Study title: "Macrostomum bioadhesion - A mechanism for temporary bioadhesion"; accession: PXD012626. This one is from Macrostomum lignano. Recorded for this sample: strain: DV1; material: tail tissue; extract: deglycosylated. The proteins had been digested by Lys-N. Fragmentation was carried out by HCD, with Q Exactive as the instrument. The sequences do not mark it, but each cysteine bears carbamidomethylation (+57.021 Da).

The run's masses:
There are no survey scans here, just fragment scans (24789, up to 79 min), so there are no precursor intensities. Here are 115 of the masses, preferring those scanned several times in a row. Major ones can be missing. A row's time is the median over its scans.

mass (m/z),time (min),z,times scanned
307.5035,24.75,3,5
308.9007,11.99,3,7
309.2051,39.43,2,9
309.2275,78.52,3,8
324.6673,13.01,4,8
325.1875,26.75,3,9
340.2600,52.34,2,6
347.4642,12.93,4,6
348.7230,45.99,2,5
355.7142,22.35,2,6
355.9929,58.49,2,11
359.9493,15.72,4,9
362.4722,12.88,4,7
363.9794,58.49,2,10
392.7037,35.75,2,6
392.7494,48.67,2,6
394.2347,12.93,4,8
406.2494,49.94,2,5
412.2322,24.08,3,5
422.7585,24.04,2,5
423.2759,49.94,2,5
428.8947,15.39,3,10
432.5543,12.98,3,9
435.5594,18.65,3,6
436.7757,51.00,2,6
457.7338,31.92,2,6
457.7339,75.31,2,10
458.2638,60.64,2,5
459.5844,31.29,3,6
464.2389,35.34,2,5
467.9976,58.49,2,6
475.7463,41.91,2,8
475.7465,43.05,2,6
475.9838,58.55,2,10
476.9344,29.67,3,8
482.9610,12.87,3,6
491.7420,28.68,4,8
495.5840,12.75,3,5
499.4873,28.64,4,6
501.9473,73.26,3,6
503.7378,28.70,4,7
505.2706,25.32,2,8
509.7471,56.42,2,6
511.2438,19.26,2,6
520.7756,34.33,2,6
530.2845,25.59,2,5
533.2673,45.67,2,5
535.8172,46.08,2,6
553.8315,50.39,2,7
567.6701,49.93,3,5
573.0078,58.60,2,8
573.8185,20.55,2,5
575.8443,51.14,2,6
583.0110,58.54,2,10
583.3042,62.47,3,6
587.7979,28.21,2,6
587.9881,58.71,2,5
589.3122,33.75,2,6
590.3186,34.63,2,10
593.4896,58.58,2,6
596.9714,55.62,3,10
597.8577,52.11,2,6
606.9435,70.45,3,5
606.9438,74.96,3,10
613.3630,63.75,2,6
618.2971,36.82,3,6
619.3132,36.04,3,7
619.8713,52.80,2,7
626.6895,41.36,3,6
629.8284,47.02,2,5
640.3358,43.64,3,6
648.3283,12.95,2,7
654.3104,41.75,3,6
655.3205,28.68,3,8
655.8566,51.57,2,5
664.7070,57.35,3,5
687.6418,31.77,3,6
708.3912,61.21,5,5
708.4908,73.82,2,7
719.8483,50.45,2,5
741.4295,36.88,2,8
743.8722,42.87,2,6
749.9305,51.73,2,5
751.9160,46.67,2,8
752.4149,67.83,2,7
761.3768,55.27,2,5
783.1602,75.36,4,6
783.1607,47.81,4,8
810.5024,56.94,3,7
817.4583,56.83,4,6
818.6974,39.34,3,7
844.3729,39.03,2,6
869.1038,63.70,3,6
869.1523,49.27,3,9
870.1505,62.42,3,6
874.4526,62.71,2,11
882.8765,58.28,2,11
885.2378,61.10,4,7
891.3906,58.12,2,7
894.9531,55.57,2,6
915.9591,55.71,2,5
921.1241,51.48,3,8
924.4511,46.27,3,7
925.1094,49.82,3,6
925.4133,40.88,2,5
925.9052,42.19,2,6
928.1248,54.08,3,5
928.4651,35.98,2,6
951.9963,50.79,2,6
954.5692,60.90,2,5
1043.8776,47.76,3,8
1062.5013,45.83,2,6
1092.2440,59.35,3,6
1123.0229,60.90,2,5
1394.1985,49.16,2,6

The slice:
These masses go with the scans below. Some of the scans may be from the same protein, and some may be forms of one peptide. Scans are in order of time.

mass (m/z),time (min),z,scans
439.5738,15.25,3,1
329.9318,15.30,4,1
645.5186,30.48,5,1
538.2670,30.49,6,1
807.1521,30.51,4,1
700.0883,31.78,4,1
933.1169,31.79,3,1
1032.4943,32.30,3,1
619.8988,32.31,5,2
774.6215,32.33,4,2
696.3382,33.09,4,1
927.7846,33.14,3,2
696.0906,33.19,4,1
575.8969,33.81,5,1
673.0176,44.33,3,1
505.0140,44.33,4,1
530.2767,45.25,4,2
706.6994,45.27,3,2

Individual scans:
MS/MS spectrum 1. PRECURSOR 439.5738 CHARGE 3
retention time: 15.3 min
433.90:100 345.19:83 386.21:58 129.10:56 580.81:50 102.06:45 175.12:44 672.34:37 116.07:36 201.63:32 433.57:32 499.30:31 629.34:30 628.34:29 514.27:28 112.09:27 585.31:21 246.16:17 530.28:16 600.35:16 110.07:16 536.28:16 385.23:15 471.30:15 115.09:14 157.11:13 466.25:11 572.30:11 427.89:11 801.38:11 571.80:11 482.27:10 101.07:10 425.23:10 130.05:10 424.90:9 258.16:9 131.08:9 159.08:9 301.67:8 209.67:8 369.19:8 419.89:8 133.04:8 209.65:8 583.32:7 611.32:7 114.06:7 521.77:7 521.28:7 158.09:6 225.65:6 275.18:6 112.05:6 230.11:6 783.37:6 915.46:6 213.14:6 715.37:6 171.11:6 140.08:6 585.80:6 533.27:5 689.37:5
Putative peptide: RTQLESAERAR
Conf.: confident
Source protein: Myosin heavy chain (BOX15_Mlig030327g1, A0A267EE99)
Explained peaks:
* 175.12 = y1
* 246.16 = y2
* 201.63 = y3^2+
* 301.67 = y5^2+
* 689.37 = y6
* 345.19 = y6^2+
* 466.25 = y8^2+
* 530.28 = y9^2+
* 580.81 = y10^2+
* 258.16 = b2
* 386.21 = b3
* 499.30 = b4
* 628.34 = b5
* 715.37 = b6
* 915.46 = b8
* 536.28 = b9^2+
* 571.80 = b10^2+
* 157.11 = y1-H2O
* 158.09 = y1-NH3
* 385.23 = y3-NH3
* 514.27 = y4-NH3
* 585.31 = y5-NH3
* 672.34 = y6-NH3
* 801.38 = y7-NH3
* 521.28 = y9-H2O^2+
* 521.77 = y9-NH3^2+
* 572.30 = y10-NH3^2+
* 369.19 = b3-NH3
* 482.27 = b4-NH3
* 611.32 = b5-NH3
* 471.30 = a4
* 600.35 = a5
* 433.57 = parent-H2O^3+
* 433.90 = parent-NH3^3+
* 131.08 = int SA-CO
* 159.08 = int SA
* 230.11 = int TQ
* 101.07 = imm Q
* 102.06 = imm E
* 112.09 = imm R-NH3

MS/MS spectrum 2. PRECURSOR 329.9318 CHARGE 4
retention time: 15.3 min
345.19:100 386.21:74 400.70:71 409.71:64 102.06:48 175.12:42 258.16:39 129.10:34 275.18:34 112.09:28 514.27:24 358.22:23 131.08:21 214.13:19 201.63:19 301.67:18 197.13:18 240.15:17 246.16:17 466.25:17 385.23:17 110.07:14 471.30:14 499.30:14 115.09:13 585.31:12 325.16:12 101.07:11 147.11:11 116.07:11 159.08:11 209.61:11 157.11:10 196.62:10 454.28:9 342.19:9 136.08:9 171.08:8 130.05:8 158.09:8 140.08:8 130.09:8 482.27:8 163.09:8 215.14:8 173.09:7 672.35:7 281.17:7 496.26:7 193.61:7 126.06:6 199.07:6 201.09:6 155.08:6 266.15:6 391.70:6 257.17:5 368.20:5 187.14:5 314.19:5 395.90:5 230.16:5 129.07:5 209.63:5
Same neutral mass as scan 1, in a different charge state and at about the same time. The peaks in common include that scan's b3, b4, y1, y2, y3^2+, y5^2+, y6^2+ and y8^2+.
Putative peptide: RTQLESAERAR
Conf.: confident
Source protein: Myosin heavy chain (BOX15_Mlig030327g1, A0A267EE99)
Explained peaks:
* 175.12 = y1
* 246.16 = y2
* 201.63 = y3^2+
* 266.15 = y4^2+
* 301.67 = y5^2+
* 345.19 = y6^2+
* 409.71 = y7^2+
* 466.25 = y8^2+
* 258.16 = b2
* 386.21 = b3
* 193.61 = b3^2+
* 499.30 = b4
* 157.11 = y1-H2O
* 158.09 = y1-NH3
* 385.23 = y3-NH3
* 514.27 = y4-NH3
* 585.31 = y5-NH3
* 672.35 = y6-NH3
* 400.70 = y7-H2O^2+
* 240.15 = b2-H2O
* 368.20 = b3-H2O
* 482.27 = b4-NH3
* 230.16 = a2
* 358.22 = a3
* 471.30 = a4
* 131.08 = int SA-CO
* 159.08 = int SA
* 173.09 = int AE-CO
* 201.09 = int AE
* 101.07 = imm Q
* 102.06 = imm E
* 112.09 = imm R-NH3

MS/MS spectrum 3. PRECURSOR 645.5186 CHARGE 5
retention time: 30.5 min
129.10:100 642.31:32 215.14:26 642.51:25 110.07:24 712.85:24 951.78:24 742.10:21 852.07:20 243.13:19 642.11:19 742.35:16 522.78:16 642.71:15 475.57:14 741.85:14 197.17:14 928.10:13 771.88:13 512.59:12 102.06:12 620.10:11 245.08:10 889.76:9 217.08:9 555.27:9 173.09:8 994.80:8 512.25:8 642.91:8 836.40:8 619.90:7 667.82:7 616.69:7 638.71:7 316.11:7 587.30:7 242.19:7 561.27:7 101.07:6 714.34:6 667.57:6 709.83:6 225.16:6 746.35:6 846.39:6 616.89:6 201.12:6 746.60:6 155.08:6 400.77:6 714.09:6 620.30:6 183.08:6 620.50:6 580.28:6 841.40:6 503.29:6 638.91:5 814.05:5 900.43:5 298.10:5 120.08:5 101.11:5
Putative peptide: KLEADINAMRGDLDEQHNEARNAEERAK
Conf.: probable
Source protein: Myosin heavy chain (BOX15_Mlig030327g1, A0A267EE99)
Explained peaks:
* 503.29 = y4
* 522.78 = y9^2+
* 587.30 = y10^2+
* 712.85 = y12^2+
* 475.57 = y12^3+
* 841.40 = y14^2+
* 561.27 = y14^3+
* 814.05 = y21^3+
* 852.07 = y22^3+
* 889.76 = y23^3+
* 928.10 = y24^3+
* 951.78 = y25^3+
* 994.80 = y26^3+
* 619.90 = y27^5+
* 242.19 = b2
* 771.88 = b14^2+
* 836.40 = b15^2+
* 900.43 = b16^2+
* 129.10 = y1-H2O
* 201.12 = y2-NH3
* 225.16 = b2-NH3
* 101.11 = a1
* 642.11 = parent-NH3^5+
* 298.10 = int EAD-H2O
* 316.11 = int EAD
* 101.07 = imm Q
* 102.06 = imm E
* 110.07 = imm H
* 620.10 = y27^5+ 13C
* 620.30 = y27^5+ 13C2
* 620.50 = y27^5+ 13C3
* 642.31 = parent-NH3^5+ 13C
* 642.51 = parent-NH3^5+ 13C2
* 642.71 = parent-NH3^5+ 13C3

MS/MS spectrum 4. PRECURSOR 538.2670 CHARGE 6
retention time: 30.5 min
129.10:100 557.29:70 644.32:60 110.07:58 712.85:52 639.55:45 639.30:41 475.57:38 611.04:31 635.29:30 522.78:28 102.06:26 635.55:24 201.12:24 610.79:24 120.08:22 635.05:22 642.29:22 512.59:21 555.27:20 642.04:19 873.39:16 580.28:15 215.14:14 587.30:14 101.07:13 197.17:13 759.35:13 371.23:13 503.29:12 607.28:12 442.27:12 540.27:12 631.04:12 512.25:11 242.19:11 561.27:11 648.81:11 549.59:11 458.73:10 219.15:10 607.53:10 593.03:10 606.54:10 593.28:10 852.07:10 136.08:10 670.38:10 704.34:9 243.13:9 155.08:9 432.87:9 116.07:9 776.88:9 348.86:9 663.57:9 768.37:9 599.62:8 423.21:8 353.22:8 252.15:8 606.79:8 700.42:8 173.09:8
Putative peptide: KLEADINAMRGDLDEQHNEARNAEERAK as its M+1 isotope
Conf.: probable
Source protein: Myosin heavy chain (BOX15_Mlig030327g1, A0A267EE99)
Explained peaks:
* 503.29 = y4
* 252.15 = y4^2+
* 522.78 = y9^2+
* 348.86 = y9^3+
* 587.30 = y10^2+
* 644.32 = y11^2+
* 712.85 = y12^2+
* 475.57 = y12^3+
* 776.88 = y13^2+
* 561.27 = y14^3+
* 599.62 = y15^3+
* 852.07 = y22^3+
* 242.19 = b2
* 371.23 = b3
* 442.27 = b4
* 557.29 = b5
* 670.38 = b6
* 129.10 = y1-H2O
* 201.12 = y2-NH3
* 704.34 = y12-NH3^2+
* 768.37 = y13-NH3^2+
* 353.22 = b3-H2O
* 540.27 = b5-NH3
* 215.14 = int LE-CO
* 243.13 = int LE
* 101.07 = imm Q
* 102.06 = imm E
* 110.07 = imm H

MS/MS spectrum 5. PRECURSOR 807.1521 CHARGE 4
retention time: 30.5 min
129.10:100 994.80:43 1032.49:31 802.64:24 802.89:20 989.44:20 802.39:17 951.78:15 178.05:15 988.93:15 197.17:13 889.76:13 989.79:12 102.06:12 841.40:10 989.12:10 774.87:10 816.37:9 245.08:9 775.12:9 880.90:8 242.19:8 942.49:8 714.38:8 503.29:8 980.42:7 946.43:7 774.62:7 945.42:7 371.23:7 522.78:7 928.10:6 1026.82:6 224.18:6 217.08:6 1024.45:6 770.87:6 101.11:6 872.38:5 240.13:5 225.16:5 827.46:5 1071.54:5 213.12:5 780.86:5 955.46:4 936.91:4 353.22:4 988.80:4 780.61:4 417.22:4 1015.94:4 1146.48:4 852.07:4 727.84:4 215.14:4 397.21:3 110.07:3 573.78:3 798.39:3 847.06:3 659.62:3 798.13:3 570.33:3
Putative peptide: KLEADINAMRGDLDEQHNEARNAEERAK as its M+2 isotope
Conf.: probable
Source protein: Myosin heavy chain (BOX15_Mlig030327g1, A0A267EE99)
Explained peaks:
* 503.29 = y4
* 522.78 = y9^2+
* 841.40 = y14^2+
* 955.46 = y16^2+
* 852.07 = y22^3+
* 889.76 = y23^3+
* 928.10 = y24^3+
* 951.78 = y25^3+
* 994.80 = y26^3+
* 1032.49 = y27^3+
* 774.62 = y27^4+
* 242.19 = b2
* 371.23 = b3
* 129.10 = y1-H2O
* 224.18 = b2-H2O
* 225.16 = b2-NH3
* 353.22 = b3-H2O
* 213.12 = b4-NH3^2+
* 101.11 = a1
* 802.39 = parent-NH3^4+
* 102.06 = imm E
* 110.07 = imm H
* 774.87 = y27^4+ 13C
* 775.12 = y27^4+ 13C2
* 802.64 = parent-NH3^4+ 13C
* 802.89 = parent-NH3^4+ 13C2

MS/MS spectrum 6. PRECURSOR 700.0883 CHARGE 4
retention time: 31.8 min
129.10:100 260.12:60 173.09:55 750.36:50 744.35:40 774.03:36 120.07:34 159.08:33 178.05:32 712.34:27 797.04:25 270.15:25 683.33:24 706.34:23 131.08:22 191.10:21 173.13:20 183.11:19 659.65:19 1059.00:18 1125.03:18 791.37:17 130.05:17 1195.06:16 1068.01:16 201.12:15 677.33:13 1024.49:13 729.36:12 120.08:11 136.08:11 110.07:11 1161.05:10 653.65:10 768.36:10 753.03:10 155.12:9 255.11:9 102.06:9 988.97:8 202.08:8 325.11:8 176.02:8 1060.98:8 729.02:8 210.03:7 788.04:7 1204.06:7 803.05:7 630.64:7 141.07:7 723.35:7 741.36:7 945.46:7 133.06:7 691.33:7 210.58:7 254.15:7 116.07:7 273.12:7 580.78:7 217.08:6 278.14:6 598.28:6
Putative peptide: KAAESERM[+15.9949]EASDRIGELSASNASLSAT
Conf.: probable
Source protein: Myosin heavy chain (BOX15_Mlig030327g1, A0A267EE99)
Explained peaks:
* 120.07 = y1
* 191.10 = y2
* 278.14 = y3
* 945.46 = b17^2+
* 630.64 = b17^3+
* 988.97 = b18^2+
* 659.65 = b18^3+
* 1024.49 = b19^2+
* 683.33 = b19^3+
* 1068.01 = b20^2+
* 712.34 = b20^3+
* 1125.03 = b21^2+
* 774.03 = b22^3+
* 1204.06 = b23^2+
* 803.05 = b23^3+
* 102.06 = y1-H2O
* 173.09 = y2-H2O
* 260.12 = y3-H2O
* 183.11 = b2-NH3
* 254.15 = b3-NH3
* 598.28 = b6-H2O
* 1059.00 = b20-H2O^2+
* 1195.06 = b23-H2O^2+
* 131.08 = int AS-CO
* 141.07 = int AS-H2O
* 159.08 = int AS
* 173.13 = int LS-CO
* 201.12 = int LS
* 202.08 = int SN
* 217.08 = int ES
* 255.11 = int ASN-H2O
* 273.12 = int ASN

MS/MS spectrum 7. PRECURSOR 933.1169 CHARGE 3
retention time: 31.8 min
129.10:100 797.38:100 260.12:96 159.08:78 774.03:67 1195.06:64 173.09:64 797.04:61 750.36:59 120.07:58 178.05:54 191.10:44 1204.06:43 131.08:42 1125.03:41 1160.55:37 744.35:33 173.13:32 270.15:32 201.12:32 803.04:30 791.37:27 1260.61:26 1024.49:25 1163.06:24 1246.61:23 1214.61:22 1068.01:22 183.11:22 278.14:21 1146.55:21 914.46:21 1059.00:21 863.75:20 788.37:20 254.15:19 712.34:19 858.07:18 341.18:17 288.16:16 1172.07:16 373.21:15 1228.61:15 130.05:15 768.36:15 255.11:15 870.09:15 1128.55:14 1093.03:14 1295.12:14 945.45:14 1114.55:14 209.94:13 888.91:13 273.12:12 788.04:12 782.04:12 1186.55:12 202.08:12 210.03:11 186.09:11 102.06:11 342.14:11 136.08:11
The same neutral mass as scan 6, in a different charge state and at about the same time. The peaks in common include that scan's b17^2+, b19^2+, b20^2+, b21^2+, b23^2+, y1, y2 and y3.
Putative peptide: KAAESERM[+15.9949]EASDRIGELSASNASLSAT
Conf.: probable
Source protein: Myosin heavy chain (BOX15_Mlig030327g1, A0A267EE99)
Explained peaks:
* 120.07 = y1
* 191.10 = y2
* 278.14 = y3
* 888.91 = b16^2+
* 945.45 = b17^2+
* 1024.49 = b19^2+
* 1068.01 = b20^2+
* 1125.03 = b21^2+
* 1160.55 = b22^2+
* 1204.06 = b23^2+
* 1260.61 = b24^2+
* 102.06 = y1-H2O
* 173.09 = y2-H2O
* 260.12 = y3-H2O
* 373.21 = y4-H2O
* 183.11 = b2-NH3
* 254.15 = b3-NH3
* 1059.00 = b20-H2O^2+
* 1195.06 = b23-H2O^2+
* 1295.12 = b25-H2O^2+
* 255.11 = int ASN-H2O
* 270.15 = int SLS-H2O
* 273.12 = int ASN
* 288.16 = int SLS

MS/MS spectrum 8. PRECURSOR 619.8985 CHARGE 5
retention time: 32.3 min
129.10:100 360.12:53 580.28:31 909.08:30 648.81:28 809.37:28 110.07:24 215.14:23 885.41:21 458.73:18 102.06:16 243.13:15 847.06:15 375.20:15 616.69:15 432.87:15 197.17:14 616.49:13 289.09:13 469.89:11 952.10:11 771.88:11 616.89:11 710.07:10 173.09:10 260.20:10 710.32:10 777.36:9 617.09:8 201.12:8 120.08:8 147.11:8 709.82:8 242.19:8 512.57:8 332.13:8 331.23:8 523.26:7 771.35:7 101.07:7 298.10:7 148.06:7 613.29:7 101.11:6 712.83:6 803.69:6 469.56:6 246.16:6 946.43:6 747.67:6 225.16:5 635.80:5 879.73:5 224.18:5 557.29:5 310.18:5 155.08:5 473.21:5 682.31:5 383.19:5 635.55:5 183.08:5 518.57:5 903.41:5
Against scan 3, the neutral mass is about 128.10 Da lighter. The peaks in common include that scan's b2 and b14^2+. Shifted by that mass, divided by the ion's charge: scan 3's y4 to 375.20 (y3 here), y9^2+ to 458.73 (y8^2+ here), y10^2+ to 523.26 (y9^2+ here), y12^2+ to 648.81 (y11^2+ here), y12^3+ to 432.87 (y11^3+ here).
Putative peptide: KLEADINAMRGDLDEQHNEARNAEERA
Conf.: confident
Source protein: Myosin heavy chain (BOX15_Mlig030327g1, A0A267EE99)
Explained peaks:
* 246.16 = y2
* 375.20 = y3
* 458.73 = y8^2+
* 523.26 = y9^2+
* 580.28 = y10^2+
* 648.81 = y11^2+
* 432.87 = y11^3+
* 712.83 = y12^2+
* 777.36 = y13^2+
* 518.57 = y13^3+
* 747.67 = y19^3+
* 771.35 = y20^3+
* 809.37 = y21^3+
* 847.06 = y22^3+
* 885.41 = y23^3+
* 909.08 = y24^3+
* 952.10 = y25^3+
* 242.19 = b2
* 557.29 = b5
* 771.88 = b14^2+
* 224.18 = b2-H2O
* 225.16 = b2-NH3
* 101.11 = a1
* 616.49 = parent-NH3^5+
* 215.14 = int LE-CO
* 243.13 = int LE
* 101.07 = imm Q
* 102.06 = imm E
* 110.07 = imm H
* 616.69 = parent-NH3^5+ 13C
* 616.89 = parent-NH3^5+ 13C2
* 617.09 = parent-NH3^5+ 13C3

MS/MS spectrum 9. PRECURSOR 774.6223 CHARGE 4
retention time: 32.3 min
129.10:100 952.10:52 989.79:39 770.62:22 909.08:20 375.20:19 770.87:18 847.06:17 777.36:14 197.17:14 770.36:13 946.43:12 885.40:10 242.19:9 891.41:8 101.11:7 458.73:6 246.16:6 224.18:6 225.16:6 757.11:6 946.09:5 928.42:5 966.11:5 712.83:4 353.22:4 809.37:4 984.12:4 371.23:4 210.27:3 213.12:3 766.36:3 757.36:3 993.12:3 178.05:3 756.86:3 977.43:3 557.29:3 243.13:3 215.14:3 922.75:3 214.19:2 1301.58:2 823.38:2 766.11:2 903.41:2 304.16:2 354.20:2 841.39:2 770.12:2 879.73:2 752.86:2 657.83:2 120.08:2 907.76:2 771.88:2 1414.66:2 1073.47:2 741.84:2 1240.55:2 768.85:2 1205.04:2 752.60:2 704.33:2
The same neutral mass as scan 8, in a different charge state and at about the same time. Recurring here: that scan's y8^2+, y12^2+, y13^2+, y21^3+, y22^3+, y23^3+, y24^3+ and y25^3+.
Putative peptide: KLEADINAMRGDLDEQHNEARNAEERA
Conf.: confident
Source protein: Myosin heavy chain (BOX15_Mlig030327g1, A0A267EE99)
Explained peaks:
* 246.16 = y2
* 375.20 = y3
* 458.73 = y8^2+
* 712.83 = y12^2+
* 777.36 = y13^2+
* 891.41 = y15^2+
* 977.43 = y17^2+
* 809.37 = y21^3+
* 847.06 = y22^3+
* 885.40 = y23^3+
* 909.08 = y24^3+
* 952.10 = y25^3+
* 989.79 = y26^3+
* 242.19 = b2
* 371.23 = b3
* 557.29 = b5
* 657.83 = b12^2+
* 771.88 = b14^2+
* 907.76 = b24^3+
* 704.33 = y12-NH3^2+
* 768.85 = y13-NH3^2+
* 1205.04 = y21-NH3^2+
* 224.18 = b2-H2O
* 225.16 = b2-NH3
* 353.22 = b3-H2O
* 354.20 = b3-NH3
* 213.12 = b4-NH3^2+
* 101.11 = a1
* 214.19 = a2
* 770.12 = parent-H2O^4+
* 770.36 = parent-NH3^4+
* 215.14 = int LE-CO
* 243.13 = int LE
* 770.62 = parent-NH3^4+ 13C
* 770.87 = parent-NH3^4+ 13C2

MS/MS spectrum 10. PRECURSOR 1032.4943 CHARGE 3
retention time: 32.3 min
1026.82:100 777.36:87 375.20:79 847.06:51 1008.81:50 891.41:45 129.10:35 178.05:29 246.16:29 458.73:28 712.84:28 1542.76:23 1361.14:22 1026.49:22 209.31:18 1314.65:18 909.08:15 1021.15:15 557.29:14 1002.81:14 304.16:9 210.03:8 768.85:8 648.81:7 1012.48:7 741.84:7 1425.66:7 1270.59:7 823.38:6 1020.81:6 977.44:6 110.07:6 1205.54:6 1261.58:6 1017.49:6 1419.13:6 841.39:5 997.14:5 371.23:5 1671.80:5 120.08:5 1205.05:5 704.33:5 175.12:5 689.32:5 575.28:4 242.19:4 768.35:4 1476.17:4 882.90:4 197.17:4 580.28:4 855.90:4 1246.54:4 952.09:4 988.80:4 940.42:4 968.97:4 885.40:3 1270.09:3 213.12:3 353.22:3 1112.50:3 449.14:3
Same neutral mass as scan 9, in a different charge state and at about the same time. The peaks in common include that scan's y3, y8^2+, y12^2+, y13^2+, y15^2+, y17^2+, y24^3+ and y25^3+.
Putative peptide: KLEADINAMRGDLDEQHNEARNAEERA
Conf.: confident
Source protein: Myosin heavy chain (BOX15_Mlig030327g1, A0A267EE99)
Explained peaks:
* 246.16 = y2
* 375.20 = y3
* 575.28 = y5
* 689.32 = y6
* 458.73 = y8^2+
* 580.28 = y10^2+
* 648.81 = y11^2+
* 712.84 = y12^2+
* 777.36 = y13^2+
* 891.41 = y15^2+
* 977.44 = y17^2+
* 1270.09 = y22^2+
* 909.08 = y24^3+
* 952.09 = y25^3+
* 242.19 = b2
* 371.23 = b3
* 557.29 = b5
* 1314.65 = b12
* 1542.76 = b14
* 1671.80 = b15
* 968.97 = b17^2+
* 1361.14 = b24^2+
* 1425.66 = b25^2+
* 704.33 = y12-NH3^2+
* 768.35 = y13-H2O^2+
* 768.85 = y13-NH3^2+
* 882.90 = y15-NH3^2+
* 940.42 = y16-NH3^2+
* 1112.50 = y19-NH3^2+
* 1261.58 = y22-NH3^2+
* 1419.13 = y25-NH3^2+
* 353.22 = b3-H2O
* 213.12 = b4-NH3^2+
* 1026.49 = parent-H2O^3+
* 1026.82 = parent-NH3^3+
* 110.07 = imm H
* 1270.59 = y22^2+ 13C

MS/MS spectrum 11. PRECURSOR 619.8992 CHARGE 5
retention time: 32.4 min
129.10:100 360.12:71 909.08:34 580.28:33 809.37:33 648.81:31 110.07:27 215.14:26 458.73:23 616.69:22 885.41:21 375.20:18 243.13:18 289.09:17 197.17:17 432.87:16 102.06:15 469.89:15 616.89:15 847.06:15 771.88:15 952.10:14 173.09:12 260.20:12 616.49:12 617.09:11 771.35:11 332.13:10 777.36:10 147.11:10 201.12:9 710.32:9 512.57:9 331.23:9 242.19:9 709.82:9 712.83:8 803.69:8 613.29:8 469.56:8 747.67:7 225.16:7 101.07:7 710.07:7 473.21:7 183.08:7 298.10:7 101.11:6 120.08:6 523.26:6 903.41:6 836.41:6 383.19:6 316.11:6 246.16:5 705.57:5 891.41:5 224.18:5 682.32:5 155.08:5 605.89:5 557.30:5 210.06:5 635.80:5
The same neutral mass as scan 9, in a different charge state and at about the same time. The peaks in common include scan 9's y12^2+, y13^2+, y15^2+, y21^3+, y22^3+, y23^3+, y24^3+ and y25^3+.
Putative peptide: KLEADINAMRGDLDEQHNEARNAEERA
Conf.: confident
Source protein: Myosin heavy chain (BOX15_Mlig030327g1, A0A267EE99)
Explained peaks:
* 246.16 = y2
* 375.20 = y3
* 458.73 = y8^2+
* 523.26 = y9^2+
* 580.28 = y10^2+
* 648.81 = y11^2+
* 432.87 = y11^3+
* 712.83 = y12^2+
* 777.36 = y13^2+
* 891.41 = y15^2+
* 747.67 = y19^3+
* 771.35 = y20^3+
* 809.37 = y21^3+
* 847.06 = y22^3+
* 885.41 = y23^3+
* 909.08 = y24^3+
* 952.10 = y25^3+
* 242.19 = b2
* 557.30 = b5
* 771.88 = b14^2+
* 836.41 = b15^2+
* 224.18 = b2-H2O
* 225.16 = b2-NH3
* 101.11 = a1
* 616.49 = parent-NH3^5+
* 215.14 = int LE-CO
* 243.13 = int LE
* 298.10 = int EAD-H2O
* 316.11 = int EAD
* 101.07 = imm Q
* 102.06 = imm E
* 110.07 = imm H
* 616.69 = parent-NH3^5+ 13C
* 616.89 = parent-NH3^5+ 13C2
* 617.09 = parent-NH3^5+ 13C3

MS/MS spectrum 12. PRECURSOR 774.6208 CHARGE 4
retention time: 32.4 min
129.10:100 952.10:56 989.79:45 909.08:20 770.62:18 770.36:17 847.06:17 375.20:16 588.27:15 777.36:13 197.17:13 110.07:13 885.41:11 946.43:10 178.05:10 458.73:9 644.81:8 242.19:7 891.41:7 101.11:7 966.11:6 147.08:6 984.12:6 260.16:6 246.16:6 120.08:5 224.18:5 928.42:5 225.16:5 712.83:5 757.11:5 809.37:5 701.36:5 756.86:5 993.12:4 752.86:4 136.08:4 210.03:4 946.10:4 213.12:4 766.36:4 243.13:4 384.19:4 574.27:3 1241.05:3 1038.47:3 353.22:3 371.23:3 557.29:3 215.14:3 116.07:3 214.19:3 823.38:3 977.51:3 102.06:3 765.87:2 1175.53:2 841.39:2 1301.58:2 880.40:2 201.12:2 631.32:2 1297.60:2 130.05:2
The same neutral mass as scan 8, in a different charge state and at about the same time. The peaks in common include scan 8's y8^2+, y12^2+, y13^2+, y21^3+, y22^3+, y23^3+, y24^3+ and y25^3+.
Putative peptide: KLEADINAMRGDLDEQHNEARNAEERA
Conf.: probable
Source protein: Myosin heavy chain (BOX15_Mlig030327g1, A0A267EE99)
Explained peaks:
* 246.16 = y2
* 375.20 = y3
* 458.73 = y8^2+
* 712.83 = y12^2+
* 777.36 = y13^2+
* 891.41 = y15^2+
* 809.37 = y21^3+
* 847.06 = y22^3+
* 885.41 = y23^3+
* 909.08 = y24^3+
* 952.10 = y25^3+
* 989.79 = y26^3+
* 242.19 = b2
* 371.23 = b3
* 557.29 = b5
* 224.18 = b2-H2O
* 225.16 = b2-NH3
* 353.22 = b3-H2O
* 213.12 = b4-NH3^2+
* 101.11 = a1
* 214.19 = a2
* 770.36 = parent-NH3^4+
* 215.14 = int LE-CO
* 243.13 = int LE
* 102.06 = imm E
* 110.07 = imm H
* 770.62 = parent-NH3^4+ 13C

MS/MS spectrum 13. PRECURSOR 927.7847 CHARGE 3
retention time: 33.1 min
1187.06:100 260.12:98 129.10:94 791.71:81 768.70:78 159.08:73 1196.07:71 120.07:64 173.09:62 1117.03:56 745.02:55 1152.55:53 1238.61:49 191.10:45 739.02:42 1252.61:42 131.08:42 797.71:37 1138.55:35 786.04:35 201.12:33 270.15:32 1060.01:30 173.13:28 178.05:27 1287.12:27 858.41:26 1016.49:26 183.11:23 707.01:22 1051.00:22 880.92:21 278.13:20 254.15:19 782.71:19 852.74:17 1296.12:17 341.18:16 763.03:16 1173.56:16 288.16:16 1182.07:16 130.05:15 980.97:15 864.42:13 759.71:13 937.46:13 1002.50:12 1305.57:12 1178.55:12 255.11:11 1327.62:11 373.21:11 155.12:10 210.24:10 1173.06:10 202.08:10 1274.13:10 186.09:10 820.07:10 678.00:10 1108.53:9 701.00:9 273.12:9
Against scan 6, the neutral mass is about 15.99 Da lighter. Shared peaks include scan 6's y1, y2 and y3. Shifted by that mass, divided by the ion's charge: scan 6's b17^2+ to 937.46, b18^2+ to 980.97, b19^2+ to 1016.49, b20^2+ to 1060.01, b21^2+ to 1117.03.
Putative peptide: KAAESERMEASDRIGELSASNASLSAT
Conf.: probable
Source protein: Myosin heavy chain (BOX15_Mlig030327g1, A0A267EE99)
Explained peaks:
* 120.07 = y1
* 191.10 = y2
* 278.13 = y3
* 1305.57 = b12
* 880.92 = b16^2+
* 937.46 = b17^2+
* 980.97 = b18^2+
* 1016.49 = b19^2+
* 1060.01 = b20^2+
* 1117.03 = b21^2+
* 1152.55 = b22^2+
* 1196.07 = b23^2+
* 1252.61 = b24^2+
* 1296.12 = b25^2+
* 173.09 = y2-H2O
* 260.12 = y3-H2O
* 373.21 = y4-H2O
* 183.11 = b2-NH3
* 254.15 = b3-NH3
* 1051.00 = b20-H2O^2+
* 1108.53 = b21-NH3^2+
* 1187.06 = b23-H2O^2+
* 1287.12 = b25-H2O^2+
* 131.08 = int AS-CO
* 159.08 = int AS
* 173.13 = int LS-CO
* 186.09 = int NA
* 201.12 = int LS
* 202.08 = int SN
* 255.11 = int ASN-H2O
* 270.15 = int SLS-H2O
* 273.12 = int ASN
* 288.16 = int SLS

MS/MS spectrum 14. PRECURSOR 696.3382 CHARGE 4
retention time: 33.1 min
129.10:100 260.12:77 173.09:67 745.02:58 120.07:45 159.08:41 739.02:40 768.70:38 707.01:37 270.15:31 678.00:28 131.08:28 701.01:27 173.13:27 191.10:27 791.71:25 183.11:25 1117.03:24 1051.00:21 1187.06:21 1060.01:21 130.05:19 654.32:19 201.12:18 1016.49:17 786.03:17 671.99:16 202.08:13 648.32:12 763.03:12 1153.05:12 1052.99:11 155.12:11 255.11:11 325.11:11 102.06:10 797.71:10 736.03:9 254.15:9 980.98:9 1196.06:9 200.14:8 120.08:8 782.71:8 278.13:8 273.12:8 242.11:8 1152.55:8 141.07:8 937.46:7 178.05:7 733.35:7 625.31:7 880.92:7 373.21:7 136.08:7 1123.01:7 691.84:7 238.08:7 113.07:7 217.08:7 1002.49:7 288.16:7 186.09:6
Putative peptide: KAAESERMEASDRIGELSASNASLSAT as its M+1 isotope
Conf.: probable
Source protein: Myosin heavy chain (BOX15_Mlig030327g1, A0A267EE99)
Explained peaks:
* 120.07 = y1
* 191.10 = y2
* 278.13 = y3
* 200.14 = b2
* 880.92 = b16^2+
* 937.46 = b17^2+
* 625.31 = b17^3+
* 980.98 = b18^2+
* 654.32 = b18^3+
* 1016.49 = b19^2+
* 678.00 = b19^3+
* 1060.01 = b20^2+
* 707.01 = b20^3+
* 1117.03 = b21^2+
* 745.02 = b21^3+
* 1152.55 = b22^2+
* 768.70 = b22^3+
* 1196.06 = b23^2+
* 797.71 = b23^3+
* 102.06 = y1-H2O
* 173.09 = y2-H2O
* 260.12 = y3-H2O
* 373.21 = y4-H2O
* 183.11 = b2-NH3
* 254.15 = b3-NH3
* 1051.00 = b20-H2O^2+
* 1187.06 = b23-H2O^2+
* 691.84 = parent-NH3^4+
* 131.08 = int AS-CO
* 141.07 = int AS-H2O
* 159.08 = int AS
* 173.13 = int LS-CO
* 186.09 = int NA
* 201.12 = int LS
* 202.08 = int SN
* 217.08 = int ES
* 255.11 = int ASN-H2O
* 270.15 = int SLS-H2O
* 273.12 = int ASN
* 288.16 = int SLS
* 1153.05 = b22^2+ 13C

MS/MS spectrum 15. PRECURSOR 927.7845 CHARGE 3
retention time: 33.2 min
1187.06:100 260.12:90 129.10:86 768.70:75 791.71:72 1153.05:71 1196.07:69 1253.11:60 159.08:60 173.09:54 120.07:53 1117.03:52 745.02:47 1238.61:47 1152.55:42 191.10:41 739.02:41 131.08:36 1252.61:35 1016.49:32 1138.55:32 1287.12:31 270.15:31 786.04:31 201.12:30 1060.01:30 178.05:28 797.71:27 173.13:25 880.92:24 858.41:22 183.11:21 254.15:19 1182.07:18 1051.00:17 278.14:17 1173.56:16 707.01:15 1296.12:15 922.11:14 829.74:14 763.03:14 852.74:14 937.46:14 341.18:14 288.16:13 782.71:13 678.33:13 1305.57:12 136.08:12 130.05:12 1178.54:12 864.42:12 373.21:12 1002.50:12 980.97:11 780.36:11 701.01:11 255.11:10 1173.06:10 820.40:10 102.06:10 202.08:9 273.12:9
The same precursor as scan 13 and at about the same time. Recurring here: scan 13's b21^2+, b22^2+, b23^2+, b24^2+, b25^2+, y1, y2 and y3.
Putative peptide: KAAESERMEASDRIGELSASNASLSAT
Conf.: probable
Source protein: Myosin heavy chain (BOX15_Mlig030327g1, A0A267EE99)
Explained peaks:
* 120.07 = y1
* 191.10 = y2
* 278.14 = y3
* 1305.57 = b12
* 880.92 = b16^2+
* 937.46 = b17^2+
* 980.97 = b18^2+
* 1016.49 = b19^2+
* 1060.01 = b20^2+
* 1117.03 = b21^2+
* 1152.55 = b22^2+
* 1196.07 = b23^2+
* 1252.61 = b24^2+
* 1296.12 = b25^2+
* 102.06 = y1-H2O
* 173.09 = y2-H2O
* 260.12 = y3-H2O
* 373.21 = y4-H2O
* 183.11 = b2-NH3
* 254.15 = b3-NH3
* 1051.00 = b20-H2O^2+
* 1187.06 = b23-H2O^2+
* 1287.12 = b25-H2O^2+
* 922.11 = parent-NH3^3+
* 131.08 = int AS-CO
* 159.08 = int AS
* 173.13 = int LS-CO
* 201.12 = int LS
* 202.08 = int SN
* 255.11 = int ASN-H2O
* 270.15 = int SLS-H2O
* 273.12 = int ASN
* 288.16 = int SLS
* 1153.05 = b22^2+ 13C
* 1253.11 = b24^2+ 13C

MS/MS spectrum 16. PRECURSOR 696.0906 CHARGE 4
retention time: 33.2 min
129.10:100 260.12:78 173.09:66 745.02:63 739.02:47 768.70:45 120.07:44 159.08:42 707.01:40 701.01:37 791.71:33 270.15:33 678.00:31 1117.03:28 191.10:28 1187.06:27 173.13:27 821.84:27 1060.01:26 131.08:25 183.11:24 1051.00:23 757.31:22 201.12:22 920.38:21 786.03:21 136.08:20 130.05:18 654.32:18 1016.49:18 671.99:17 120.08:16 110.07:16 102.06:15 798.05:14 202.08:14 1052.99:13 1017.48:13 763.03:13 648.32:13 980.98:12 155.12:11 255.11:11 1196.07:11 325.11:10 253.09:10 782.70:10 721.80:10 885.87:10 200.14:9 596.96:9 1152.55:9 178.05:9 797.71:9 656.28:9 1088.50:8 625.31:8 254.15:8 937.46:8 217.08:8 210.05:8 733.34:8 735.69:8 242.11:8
Same neutral mass as scan 13, at another charge and at about the same time. Recurring here: scan 13's b18^2+, b19^2+, b20^2+, b21^2+, b22^2+, b23^2+, y1 and y2.
Putative peptide: KAAESERMEASDRIGELSASNASLSAT
Conf.: probable
Source protein: Myosin heavy chain (BOX15_Mlig030327g1, A0A267EE99)
Explained peaks:
* 120.07 = y1
* 191.10 = y2
* 200.14 = b2
* 937.46 = b17^2+
* 625.31 = b17^3+
* 980.98 = b18^2+
* 654.32 = b18^3+
* 1016.49 = b19^2+
* 678.00 = b19^3+
* 1060.01 = b20^2+
* 707.01 = b20^3+
* 1117.03 = b21^2+
* 745.02 = b21^3+
* 1152.55 = b22^2+
* 768.70 = b22^3+
* 1196.07 = b23^2+
* 797.71 = b23^3+
* 102.06 = y1-H2O
* 173.09 = y2-H2O
* 260.12 = y3-H2O
* 733.34 = y8-NH3
* 183.11 = b2-NH3
* 254.15 = b3-NH3
* 1051.00 = b20-H2O^2+
* 1187.06 = b23-H2O^2+
* 131.08 = int AS-CO
* 159.08 = int AS
* 173.13 = int LS-CO
* 201.12 = int LS
* 202.08 = int SN
* 217.08 = int ES
* 798.05 = b23^3+ 13C

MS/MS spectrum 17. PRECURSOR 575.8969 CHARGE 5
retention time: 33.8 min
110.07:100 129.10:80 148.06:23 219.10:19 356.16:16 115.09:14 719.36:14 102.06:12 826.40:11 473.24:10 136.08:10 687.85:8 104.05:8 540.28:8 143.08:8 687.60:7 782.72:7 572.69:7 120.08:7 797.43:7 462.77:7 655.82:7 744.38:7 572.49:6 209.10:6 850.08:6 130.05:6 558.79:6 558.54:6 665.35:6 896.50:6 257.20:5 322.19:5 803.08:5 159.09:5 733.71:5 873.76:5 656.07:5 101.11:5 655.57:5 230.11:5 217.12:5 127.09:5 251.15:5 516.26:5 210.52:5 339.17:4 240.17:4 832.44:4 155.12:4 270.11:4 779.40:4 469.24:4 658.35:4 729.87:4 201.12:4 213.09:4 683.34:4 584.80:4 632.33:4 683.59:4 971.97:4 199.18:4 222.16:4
Putative peptide: KKAAMDTQRLADEVRVEQEHALHAE
Conf.: confident
Source protein: Myosin heavy chain (BOX15_Mlig030327g1, A0A267EE99)
Explained peaks:
* 148.06 = y1
* 219.10 = y2
* 356.16 = y3
* 469.24 = y4
* 540.28 = y5
* 339.17 = y6^2+
* 473.24 = y12^3+
* 516.26 = y13^3+
* 744.38 = y19^3+
* 782.72 = y20^3+
* 826.40 = y21^3+
* 850.08 = y22^3+
* 873.76 = y23^3+
* 257.20 = b2
* 129.10 = b2^2+
* 665.35 = b12^2+
* 729.87 = b13^2+
* 733.71 = b19^3+
* 803.08 = b21^3+
* 130.05 = y1-H2O
* 240.17 = b2-NH3
* 101.11 = a1
* 572.49 = parent-NH3^5+
* 115.09 = int AA-CO
* 143.08 = int AA
* 209.10 = int HA
* 230.11 = int TQ
* 251.15 = int LH
* 322.19 = int HAL
* 102.06 = imm E
* 104.05 = imm M
* 110.07 = imm H
* 572.69 = parent-NH3^5+ 13C
Probably co-isolated: KHVVFGEVISGDDVVK/3 at m/z 576.65, with y6 632.33, y7 719.36, b7 797.43, y8 832.44, b8 896.50

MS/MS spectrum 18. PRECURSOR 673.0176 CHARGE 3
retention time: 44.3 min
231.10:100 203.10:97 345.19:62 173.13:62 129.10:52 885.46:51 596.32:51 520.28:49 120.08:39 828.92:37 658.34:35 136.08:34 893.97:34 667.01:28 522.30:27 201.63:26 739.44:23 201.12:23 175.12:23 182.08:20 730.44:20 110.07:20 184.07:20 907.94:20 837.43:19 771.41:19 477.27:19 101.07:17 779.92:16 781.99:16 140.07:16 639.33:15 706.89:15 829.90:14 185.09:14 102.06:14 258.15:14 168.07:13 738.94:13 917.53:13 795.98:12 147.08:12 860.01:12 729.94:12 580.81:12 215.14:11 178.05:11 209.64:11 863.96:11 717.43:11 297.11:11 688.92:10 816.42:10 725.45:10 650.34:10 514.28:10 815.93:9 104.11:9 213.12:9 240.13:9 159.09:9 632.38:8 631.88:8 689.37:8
Compared with scan 1, the neutral mass is about 700.33 Da heavier. Recurring here: that scan's y1, y3^2+, y6, y6^2+ and y10^2+.
Putative peptide: TELDELRTQLESAERAR
Conf.: probable
Source protein: Myosin heavy chain (BOX15_Mlig030327g1, A0A267EE99)
Explained peaks:
* 175.12 = y1
* 201.63 = y3^2+
* 689.37 = y6
* 345.19 = y6^2+
* 580.81 = y10^2+
* 779.92 = y13^2+
* 837.43 = y14^2+
* 893.97 = y15^2+
* 596.32 = y15^3+
* 639.33 = y16^3+
* 231.10 = b2
* 514.28 = y4-NH3
* 650.34 = y11-NH3^2+
* 706.89 = y12-NH3^2+
* 771.41 = y13-NH3^2+
* 828.92 = y14-NH3^2+
* 885.46 = y15-NH3^2+
* 203.10 = a2
* 667.01 = parent-H2O^3+
* 101.07 = imm Q
* 102.06 = imm E

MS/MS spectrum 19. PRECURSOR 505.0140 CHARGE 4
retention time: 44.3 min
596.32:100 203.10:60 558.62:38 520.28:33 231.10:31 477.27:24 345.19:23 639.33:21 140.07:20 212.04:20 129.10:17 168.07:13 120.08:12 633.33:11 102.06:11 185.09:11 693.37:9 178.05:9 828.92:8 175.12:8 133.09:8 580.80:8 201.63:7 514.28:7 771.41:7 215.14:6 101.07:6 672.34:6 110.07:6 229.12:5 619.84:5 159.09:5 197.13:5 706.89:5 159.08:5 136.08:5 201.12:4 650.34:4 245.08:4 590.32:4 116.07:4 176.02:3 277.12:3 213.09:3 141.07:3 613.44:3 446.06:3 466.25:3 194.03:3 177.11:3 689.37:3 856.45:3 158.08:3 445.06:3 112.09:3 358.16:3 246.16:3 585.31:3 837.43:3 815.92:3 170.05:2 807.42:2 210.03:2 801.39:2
Same neutral mass as scan 18, at another charge and at about the same time. The peaks in common include scan 18's y1, y3^2+, y6, y6^2+, y10^2+, y14^2+, y15^3+ and y16^3+.
Putative peptide: TELDELRTQLESAERAR
Conf.: confident
Source protein: Myosin heavy chain (BOX15_Mlig030327g1, A0A267EE99)
Explained peaks:
* 175.12 = y1
* 246.16 = y2
* 201.63 = y3^2+
* 689.37 = y6
* 345.19 = y6^2+
* 466.25 = y8^2+
* 580.80 = y10^2+
* 477.27 = y12^3+
* 520.28 = y13^3+
* 837.43 = y14^2+
* 558.62 = y14^3+
* 596.32 = y15^3+
* 639.33 = y16^3+
* 231.10 = b2
* 514.28 = y4-NH3
* 585.31 = y5-NH3
* 672.34 = y6-NH3
* 801.39 = y7-NH3
* 650.34 = y11-NH3^2+
* 706.89 = y12-NH3^2+
* 771.41 = y13-NH3^2+
* 828.92 = y14-NH3^2+
* 213.09 = b2-H2O
* 203.10 = a2
* 141.07 = int SA-H2O
* 159.08 = int SA
* 201.12 = int LD-CO
* 229.12 = int LD
* 245.08 = int DE
* 358.16 = int ELD
* 101.07 = imm Q
* 102.06 = imm E
* 112.09 = imm R-NH3

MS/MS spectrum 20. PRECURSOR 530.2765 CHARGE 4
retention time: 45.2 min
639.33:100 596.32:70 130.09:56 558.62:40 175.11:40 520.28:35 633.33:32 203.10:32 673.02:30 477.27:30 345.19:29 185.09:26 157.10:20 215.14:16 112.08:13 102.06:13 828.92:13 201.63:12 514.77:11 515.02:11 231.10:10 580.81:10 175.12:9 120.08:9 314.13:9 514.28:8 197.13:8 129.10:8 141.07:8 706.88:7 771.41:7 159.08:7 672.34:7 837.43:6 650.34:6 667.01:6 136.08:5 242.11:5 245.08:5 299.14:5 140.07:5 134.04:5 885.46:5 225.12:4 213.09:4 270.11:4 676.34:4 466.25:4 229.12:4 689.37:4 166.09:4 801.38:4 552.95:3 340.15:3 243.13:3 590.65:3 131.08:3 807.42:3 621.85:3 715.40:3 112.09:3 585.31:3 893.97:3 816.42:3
Against scan 18, this peptide measures about 101.05 Da heavier. Recurring here: scan 18's y3^2+, y6, y6^2+, y10^2+, y14^2+, y15^2+, y15^3+ and y16^3+.
Putative peptide: TTELDELRTQLESAERAR
Conf.: confident
Source protein: Myosin heavy chain (BOX15_Mlig030327g1, A0A267EE99)
Explained peaks:
* 175.12 = y1
* 201.63 = y3^2+
* 689.37 = y6
* 345.19 = y6^2+
* 466.25 = y8^2+
* 580.81 = y10^2+
* 715.40 = y12^2+
* 477.27 = y12^3+
* 520.28 = y13^3+
* 837.43 = y14^2+
* 558.62 = y14^3+
* 893.97 = y15^2+
* 596.32 = y15^3+
* 639.33 = y16^3+
* 673.02 = y17^3+
* 203.10 = b2
* 514.28 = y4-NH3
* 585.31 = y5-NH3
* 672.34 = y6-NH3
* 801.38 = y7-NH3
* 650.34 = y11-NH3^2+
* 706.88 = y12-NH3^2+
* 771.41 = y13-NH3^2+
* 828.92 = y14-NH3^2+
* 885.46 = y15-NH3^2+
* 185.09 = b2-H2O
* 314.13 = b3-H2O
* 175.11 = a2
* 131.08 = int SA-CO
* 141.07 = int SA-H2O
* 159.08 = int SA
* 213.09 = int TE-H2O
* 215.14 = int EL-CO
* 225.12 = int EL-H2O
* 229.12 = int LD
* 231.10 = int TE
* 243.13 = int EL
* 245.08 = int DE
* 102.06 = imm E
* 112.09 = imm R-NH3

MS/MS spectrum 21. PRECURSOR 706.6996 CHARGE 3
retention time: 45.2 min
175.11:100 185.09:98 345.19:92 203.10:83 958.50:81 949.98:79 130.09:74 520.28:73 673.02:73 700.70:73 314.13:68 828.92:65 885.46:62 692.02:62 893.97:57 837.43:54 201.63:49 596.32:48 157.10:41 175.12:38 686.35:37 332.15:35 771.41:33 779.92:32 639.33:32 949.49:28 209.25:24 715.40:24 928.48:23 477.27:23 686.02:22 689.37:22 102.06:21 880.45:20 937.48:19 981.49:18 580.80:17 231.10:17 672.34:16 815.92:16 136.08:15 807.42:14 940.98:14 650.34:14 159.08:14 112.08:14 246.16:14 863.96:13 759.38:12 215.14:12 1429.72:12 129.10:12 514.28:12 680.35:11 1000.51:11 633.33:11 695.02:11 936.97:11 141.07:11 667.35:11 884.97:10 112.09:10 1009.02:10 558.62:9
Same neutral mass as scan 20, at another charge and at about the same time. Recurring here: scan 20's y6^2+, y10^2+, y12^2+, y14^2+, y15^2+, y15^3+, y16^3+ and y17^3+.
Putative peptide: TTELDELRTQLESAERAR
Conf.: confident
Source protein: Myosin heavy chain (BOX15_Mlig030327g1, A0A267EE99)
Explained peaks:
* 175.12 = y1
* 246.16 = y2
* 201.63 = y3^2+
* 689.37 = y6
* 345.19 = y6^2+
* 580.80 = y10^2+
* 715.40 = y12^2+
* 779.92 = y13^2+
* 837.43 = y14^2+
* 893.97 = y15^2+
* 596.32 = y15^3+
* 639.33 = y16^3+
* 1009.02 = y17^2+
* 673.02 = y17^3+
* 203.10 = b2
* 332.15 = b3
* 1429.72 = b12
* 936.97 = b16^2+
* 514.28 = y4-NH3
* 672.34 = y6-NH3
* 650.34 = y11-NH3^2+
* 771.41 = y13-NH3^2+
* 828.92 = y14-NH3^2+
* 884.97 = y15-H2O^2+
* 885.46 = y15-NH3^2+
* 949.49 = y16-H2O^2+
* 949.98 = y16-NH3^2+
* 1000.51 = y17-NH3^2+
* 185.09 = b2-H2O
* 314.13 = b3-H2O
* 175.11 = a2
* 700.70 = parent-H2O^3+
* 141.07 = int SA-H2O
* 159.08 = int SA
* 231.10 = int TE
* 102.06 = imm E
* 112.09 = imm R-NH3
* 937.48 = b16^2+ 13C

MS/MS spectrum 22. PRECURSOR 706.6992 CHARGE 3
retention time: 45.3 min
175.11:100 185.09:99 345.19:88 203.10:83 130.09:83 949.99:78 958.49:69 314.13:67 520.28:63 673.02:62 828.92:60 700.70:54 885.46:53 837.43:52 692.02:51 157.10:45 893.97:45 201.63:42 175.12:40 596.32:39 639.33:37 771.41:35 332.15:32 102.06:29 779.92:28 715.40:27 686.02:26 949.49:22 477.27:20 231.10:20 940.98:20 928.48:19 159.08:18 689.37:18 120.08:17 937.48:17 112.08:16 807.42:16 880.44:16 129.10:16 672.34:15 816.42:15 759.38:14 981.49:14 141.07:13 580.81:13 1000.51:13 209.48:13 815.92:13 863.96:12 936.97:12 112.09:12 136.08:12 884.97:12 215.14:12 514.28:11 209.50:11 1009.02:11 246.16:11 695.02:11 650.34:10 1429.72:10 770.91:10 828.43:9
The same neutral mass as scan 20, in a different charge state and at about the same time. The peaks in common include that scan's y6^2+, y10^2+, y12^2+, y14^2+, y15^2+, y15^3+, y16^3+ and y17^3+.
Putative peptide: TTELDELRTQLESAERAR
Conf.: confident
Source protein: Myosin heavy chain (BOX15_Mlig030327g1, A0A267EE99)
Explained peaks:
* 175.12 = y1
* 246.16 = y2
* 201.63 = y3^2+
* 689.37 = y6
* 345.19 = y6^2+
* 580.81 = y10^2+
* 715.40 = y12^2+
* 779.92 = y13^2+
* 837.43 = y14^2+
* 893.97 = y15^2+
* 596.32 = y15^3+
* 639.33 = y16^3+
* 1009.02 = y17^2+
* 673.02 = y17^3+
* 203.10 = b2
* 332.15 = b3
* 1429.72 = b12
* 936.97 = b16^2+
* 514.28 = y4-NH3
* 672.34 = y6-NH3
* 650.34 = y11-NH3^2+
* 770.91 = y13-H2O^2+
* 771.41 = y13-NH3^2+
* 828.43 = y14-H2O^2+
* 828.92 = y14-NH3^2+
* 884.97 = y15-H2O^2+
* 885.46 = y15-NH3^2+
* 949.49 = y16-H2O^2+
* 949.99 = y16-NH3^2+
* 1000.51 = y17-NH3^2+
* 185.09 = b2-H2O
* 314.13 = b3-H2O
* 175.11 = a2
* 700.70 = parent-H2O^3+
* 141.07 = int SA-H2O
* 159.08 = int SA
* 231.10 = int TE
* 102.06 = imm E
* 112.09 = imm R-NH3
* 937.48 = b16^2+ 13C

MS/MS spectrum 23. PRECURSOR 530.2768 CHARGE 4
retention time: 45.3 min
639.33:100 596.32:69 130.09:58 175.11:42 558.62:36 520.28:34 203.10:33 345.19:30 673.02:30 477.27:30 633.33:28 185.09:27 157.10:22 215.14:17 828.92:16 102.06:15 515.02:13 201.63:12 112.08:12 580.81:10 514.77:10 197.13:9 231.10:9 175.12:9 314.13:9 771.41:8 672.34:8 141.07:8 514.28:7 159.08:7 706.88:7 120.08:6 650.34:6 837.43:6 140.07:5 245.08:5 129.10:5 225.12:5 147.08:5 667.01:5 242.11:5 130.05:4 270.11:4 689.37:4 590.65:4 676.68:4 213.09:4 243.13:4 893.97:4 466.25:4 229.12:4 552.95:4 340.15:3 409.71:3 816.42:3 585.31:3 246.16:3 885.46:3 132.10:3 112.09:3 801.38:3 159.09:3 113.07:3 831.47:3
The same neutral mass as scan 21, at another charge and at about the same time. Recurring here: scan 21's y6, y6^2+, y10^2+, y14^2+, y15^2+, y15^3+, y16^3+ and y17^3+.
Putative peptide: TTELDELRTQLESAERAR
Conf.: confident
Source protein: Myosin heavy chain (BOX15_Mlig030327g1, A0A267EE99)
Explained peaks:
* 175.12 = y1
* 246.16 = y2
* 201.63 = y3^2+
* 689.37 = y6
* 345.19 = y6^2+
* 409.71 = y7^2+
* 466.25 = y8^2+
* 580.81 = y10^2+
* 477.27 = y12^3+
* 520.28 = y13^3+
* 837.43 = y14^2+
* 558.62 = y14^3+
* 893.97 = y15^2+
* 596.32 = y15^3+
* 639.33 = y16^3+
* 673.02 = y17^3+
* 203.10 = b2
* 514.28 = y4-NH3
* 585.31 = y5-NH3
* 672.34 = y6-NH3
* 801.38 = y7-NH3
* 650.34 = y11-NH3^2+
* 706.88 = y12-NH3^2+
* 771.41 = y13-NH3^2+
* 828.92 = y14-NH3^2+
* 885.46 = y15-NH3^2+
* 185.09 = b2-H2O
* 314.13 = b3-H2O
* 175.11 = a2
* 141.07 = int SA-H2O
* 159.08 = int SA
* 213.09 = int TE-H2O
* 215.14 = int EL-CO
* 225.12 = int EL-H2O
* 229.12 = int LD
* 231.10 = int TE
* 243.13 = int EL
* 245.08 = int DE
* 102.06 = imm E
* 112.09 = imm R-NH3

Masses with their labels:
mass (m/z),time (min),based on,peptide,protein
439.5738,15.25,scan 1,RTQLESAERAR,Myosin heavy chain (A0A267EE99)
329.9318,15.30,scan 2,RTQLESAERAR,Myosin heavy chain (A0A267EE99)
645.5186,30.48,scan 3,KLEADINAMRGDLDEQHNEARNAEERAK,Myosin heavy chain (A0A267EE99)
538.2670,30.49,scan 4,KLEADINAMRGDLDEQHNEARNAEERAK as its M+1 isotope,Myosin heavy chain (A0A267EE99)
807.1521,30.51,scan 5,KLEADINAMRGDLDEQHNEARNAEERAK as its M+2 isotope,Myosin heavy chain (A0A267EE99)
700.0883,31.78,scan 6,KAAESERM[+15.9949]EASDRIGELSASNASLSAT,Myosin heavy chain (A0A267EE99)
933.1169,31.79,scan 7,KAAESERM[+15.9949]EASDRIGELSASNASLSAT,Myosin heavy chain (A0A267EE99)
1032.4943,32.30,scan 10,KLEADINAMRGDLDEQHNEARNAEERA,Myosin heavy chain (A0A267EE99)
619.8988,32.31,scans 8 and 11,KLEADINAMRGDLDEQHNEARNAEERA,Myosin heavy chain (A0A267EE99)
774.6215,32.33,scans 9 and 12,KLEADINAMRGDLDEQHNEARNAEERA,Myosin heavy chain (A0A267EE99)
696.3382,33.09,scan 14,KAAESERMEASDRIGELSASNASLSAT as its M+1 isotope,Myosin heavy chain (A0A267EE99)
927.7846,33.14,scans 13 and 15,KAAESERMEASDRIGELSASNASLSAT,Myosin heavy chain (A0A267EE99)
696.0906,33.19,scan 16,KAAESERMEASDRIGELSASNASLSAT,Myosin heavy chain (A0A267EE99)
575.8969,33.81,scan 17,KKAAMDTQRLADEVRVEQEHALHAE,Myosin heavy chain (A0A267EE99)
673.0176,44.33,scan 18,TELDELRTQLESAERAR,Myosin heavy chain (A0A267EE99)
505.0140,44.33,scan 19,TELDELRTQLESAERAR,Myosin heavy chain (A0A267EE99)
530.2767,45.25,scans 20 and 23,TTELDELRTQLESAERAR,Myosin heavy chain (A0A267EE99)
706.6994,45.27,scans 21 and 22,TTELDELRTQLESAERAR,Myosin heavy chain (A0A267EE99)

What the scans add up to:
- Scans 1, 2, 3, 4, 5, 6, 7, 8, 9, 10, 11, 12, 13, 14, 15, 16, 17, 18, 19, 20, 21, 22 and 23: 7 peptides of Myosin heavy chain (BOX15_Mlig030327g1, A0A267EE99). These scans cover residues 1679-1723 and 1726-1777 of its 1943 residues.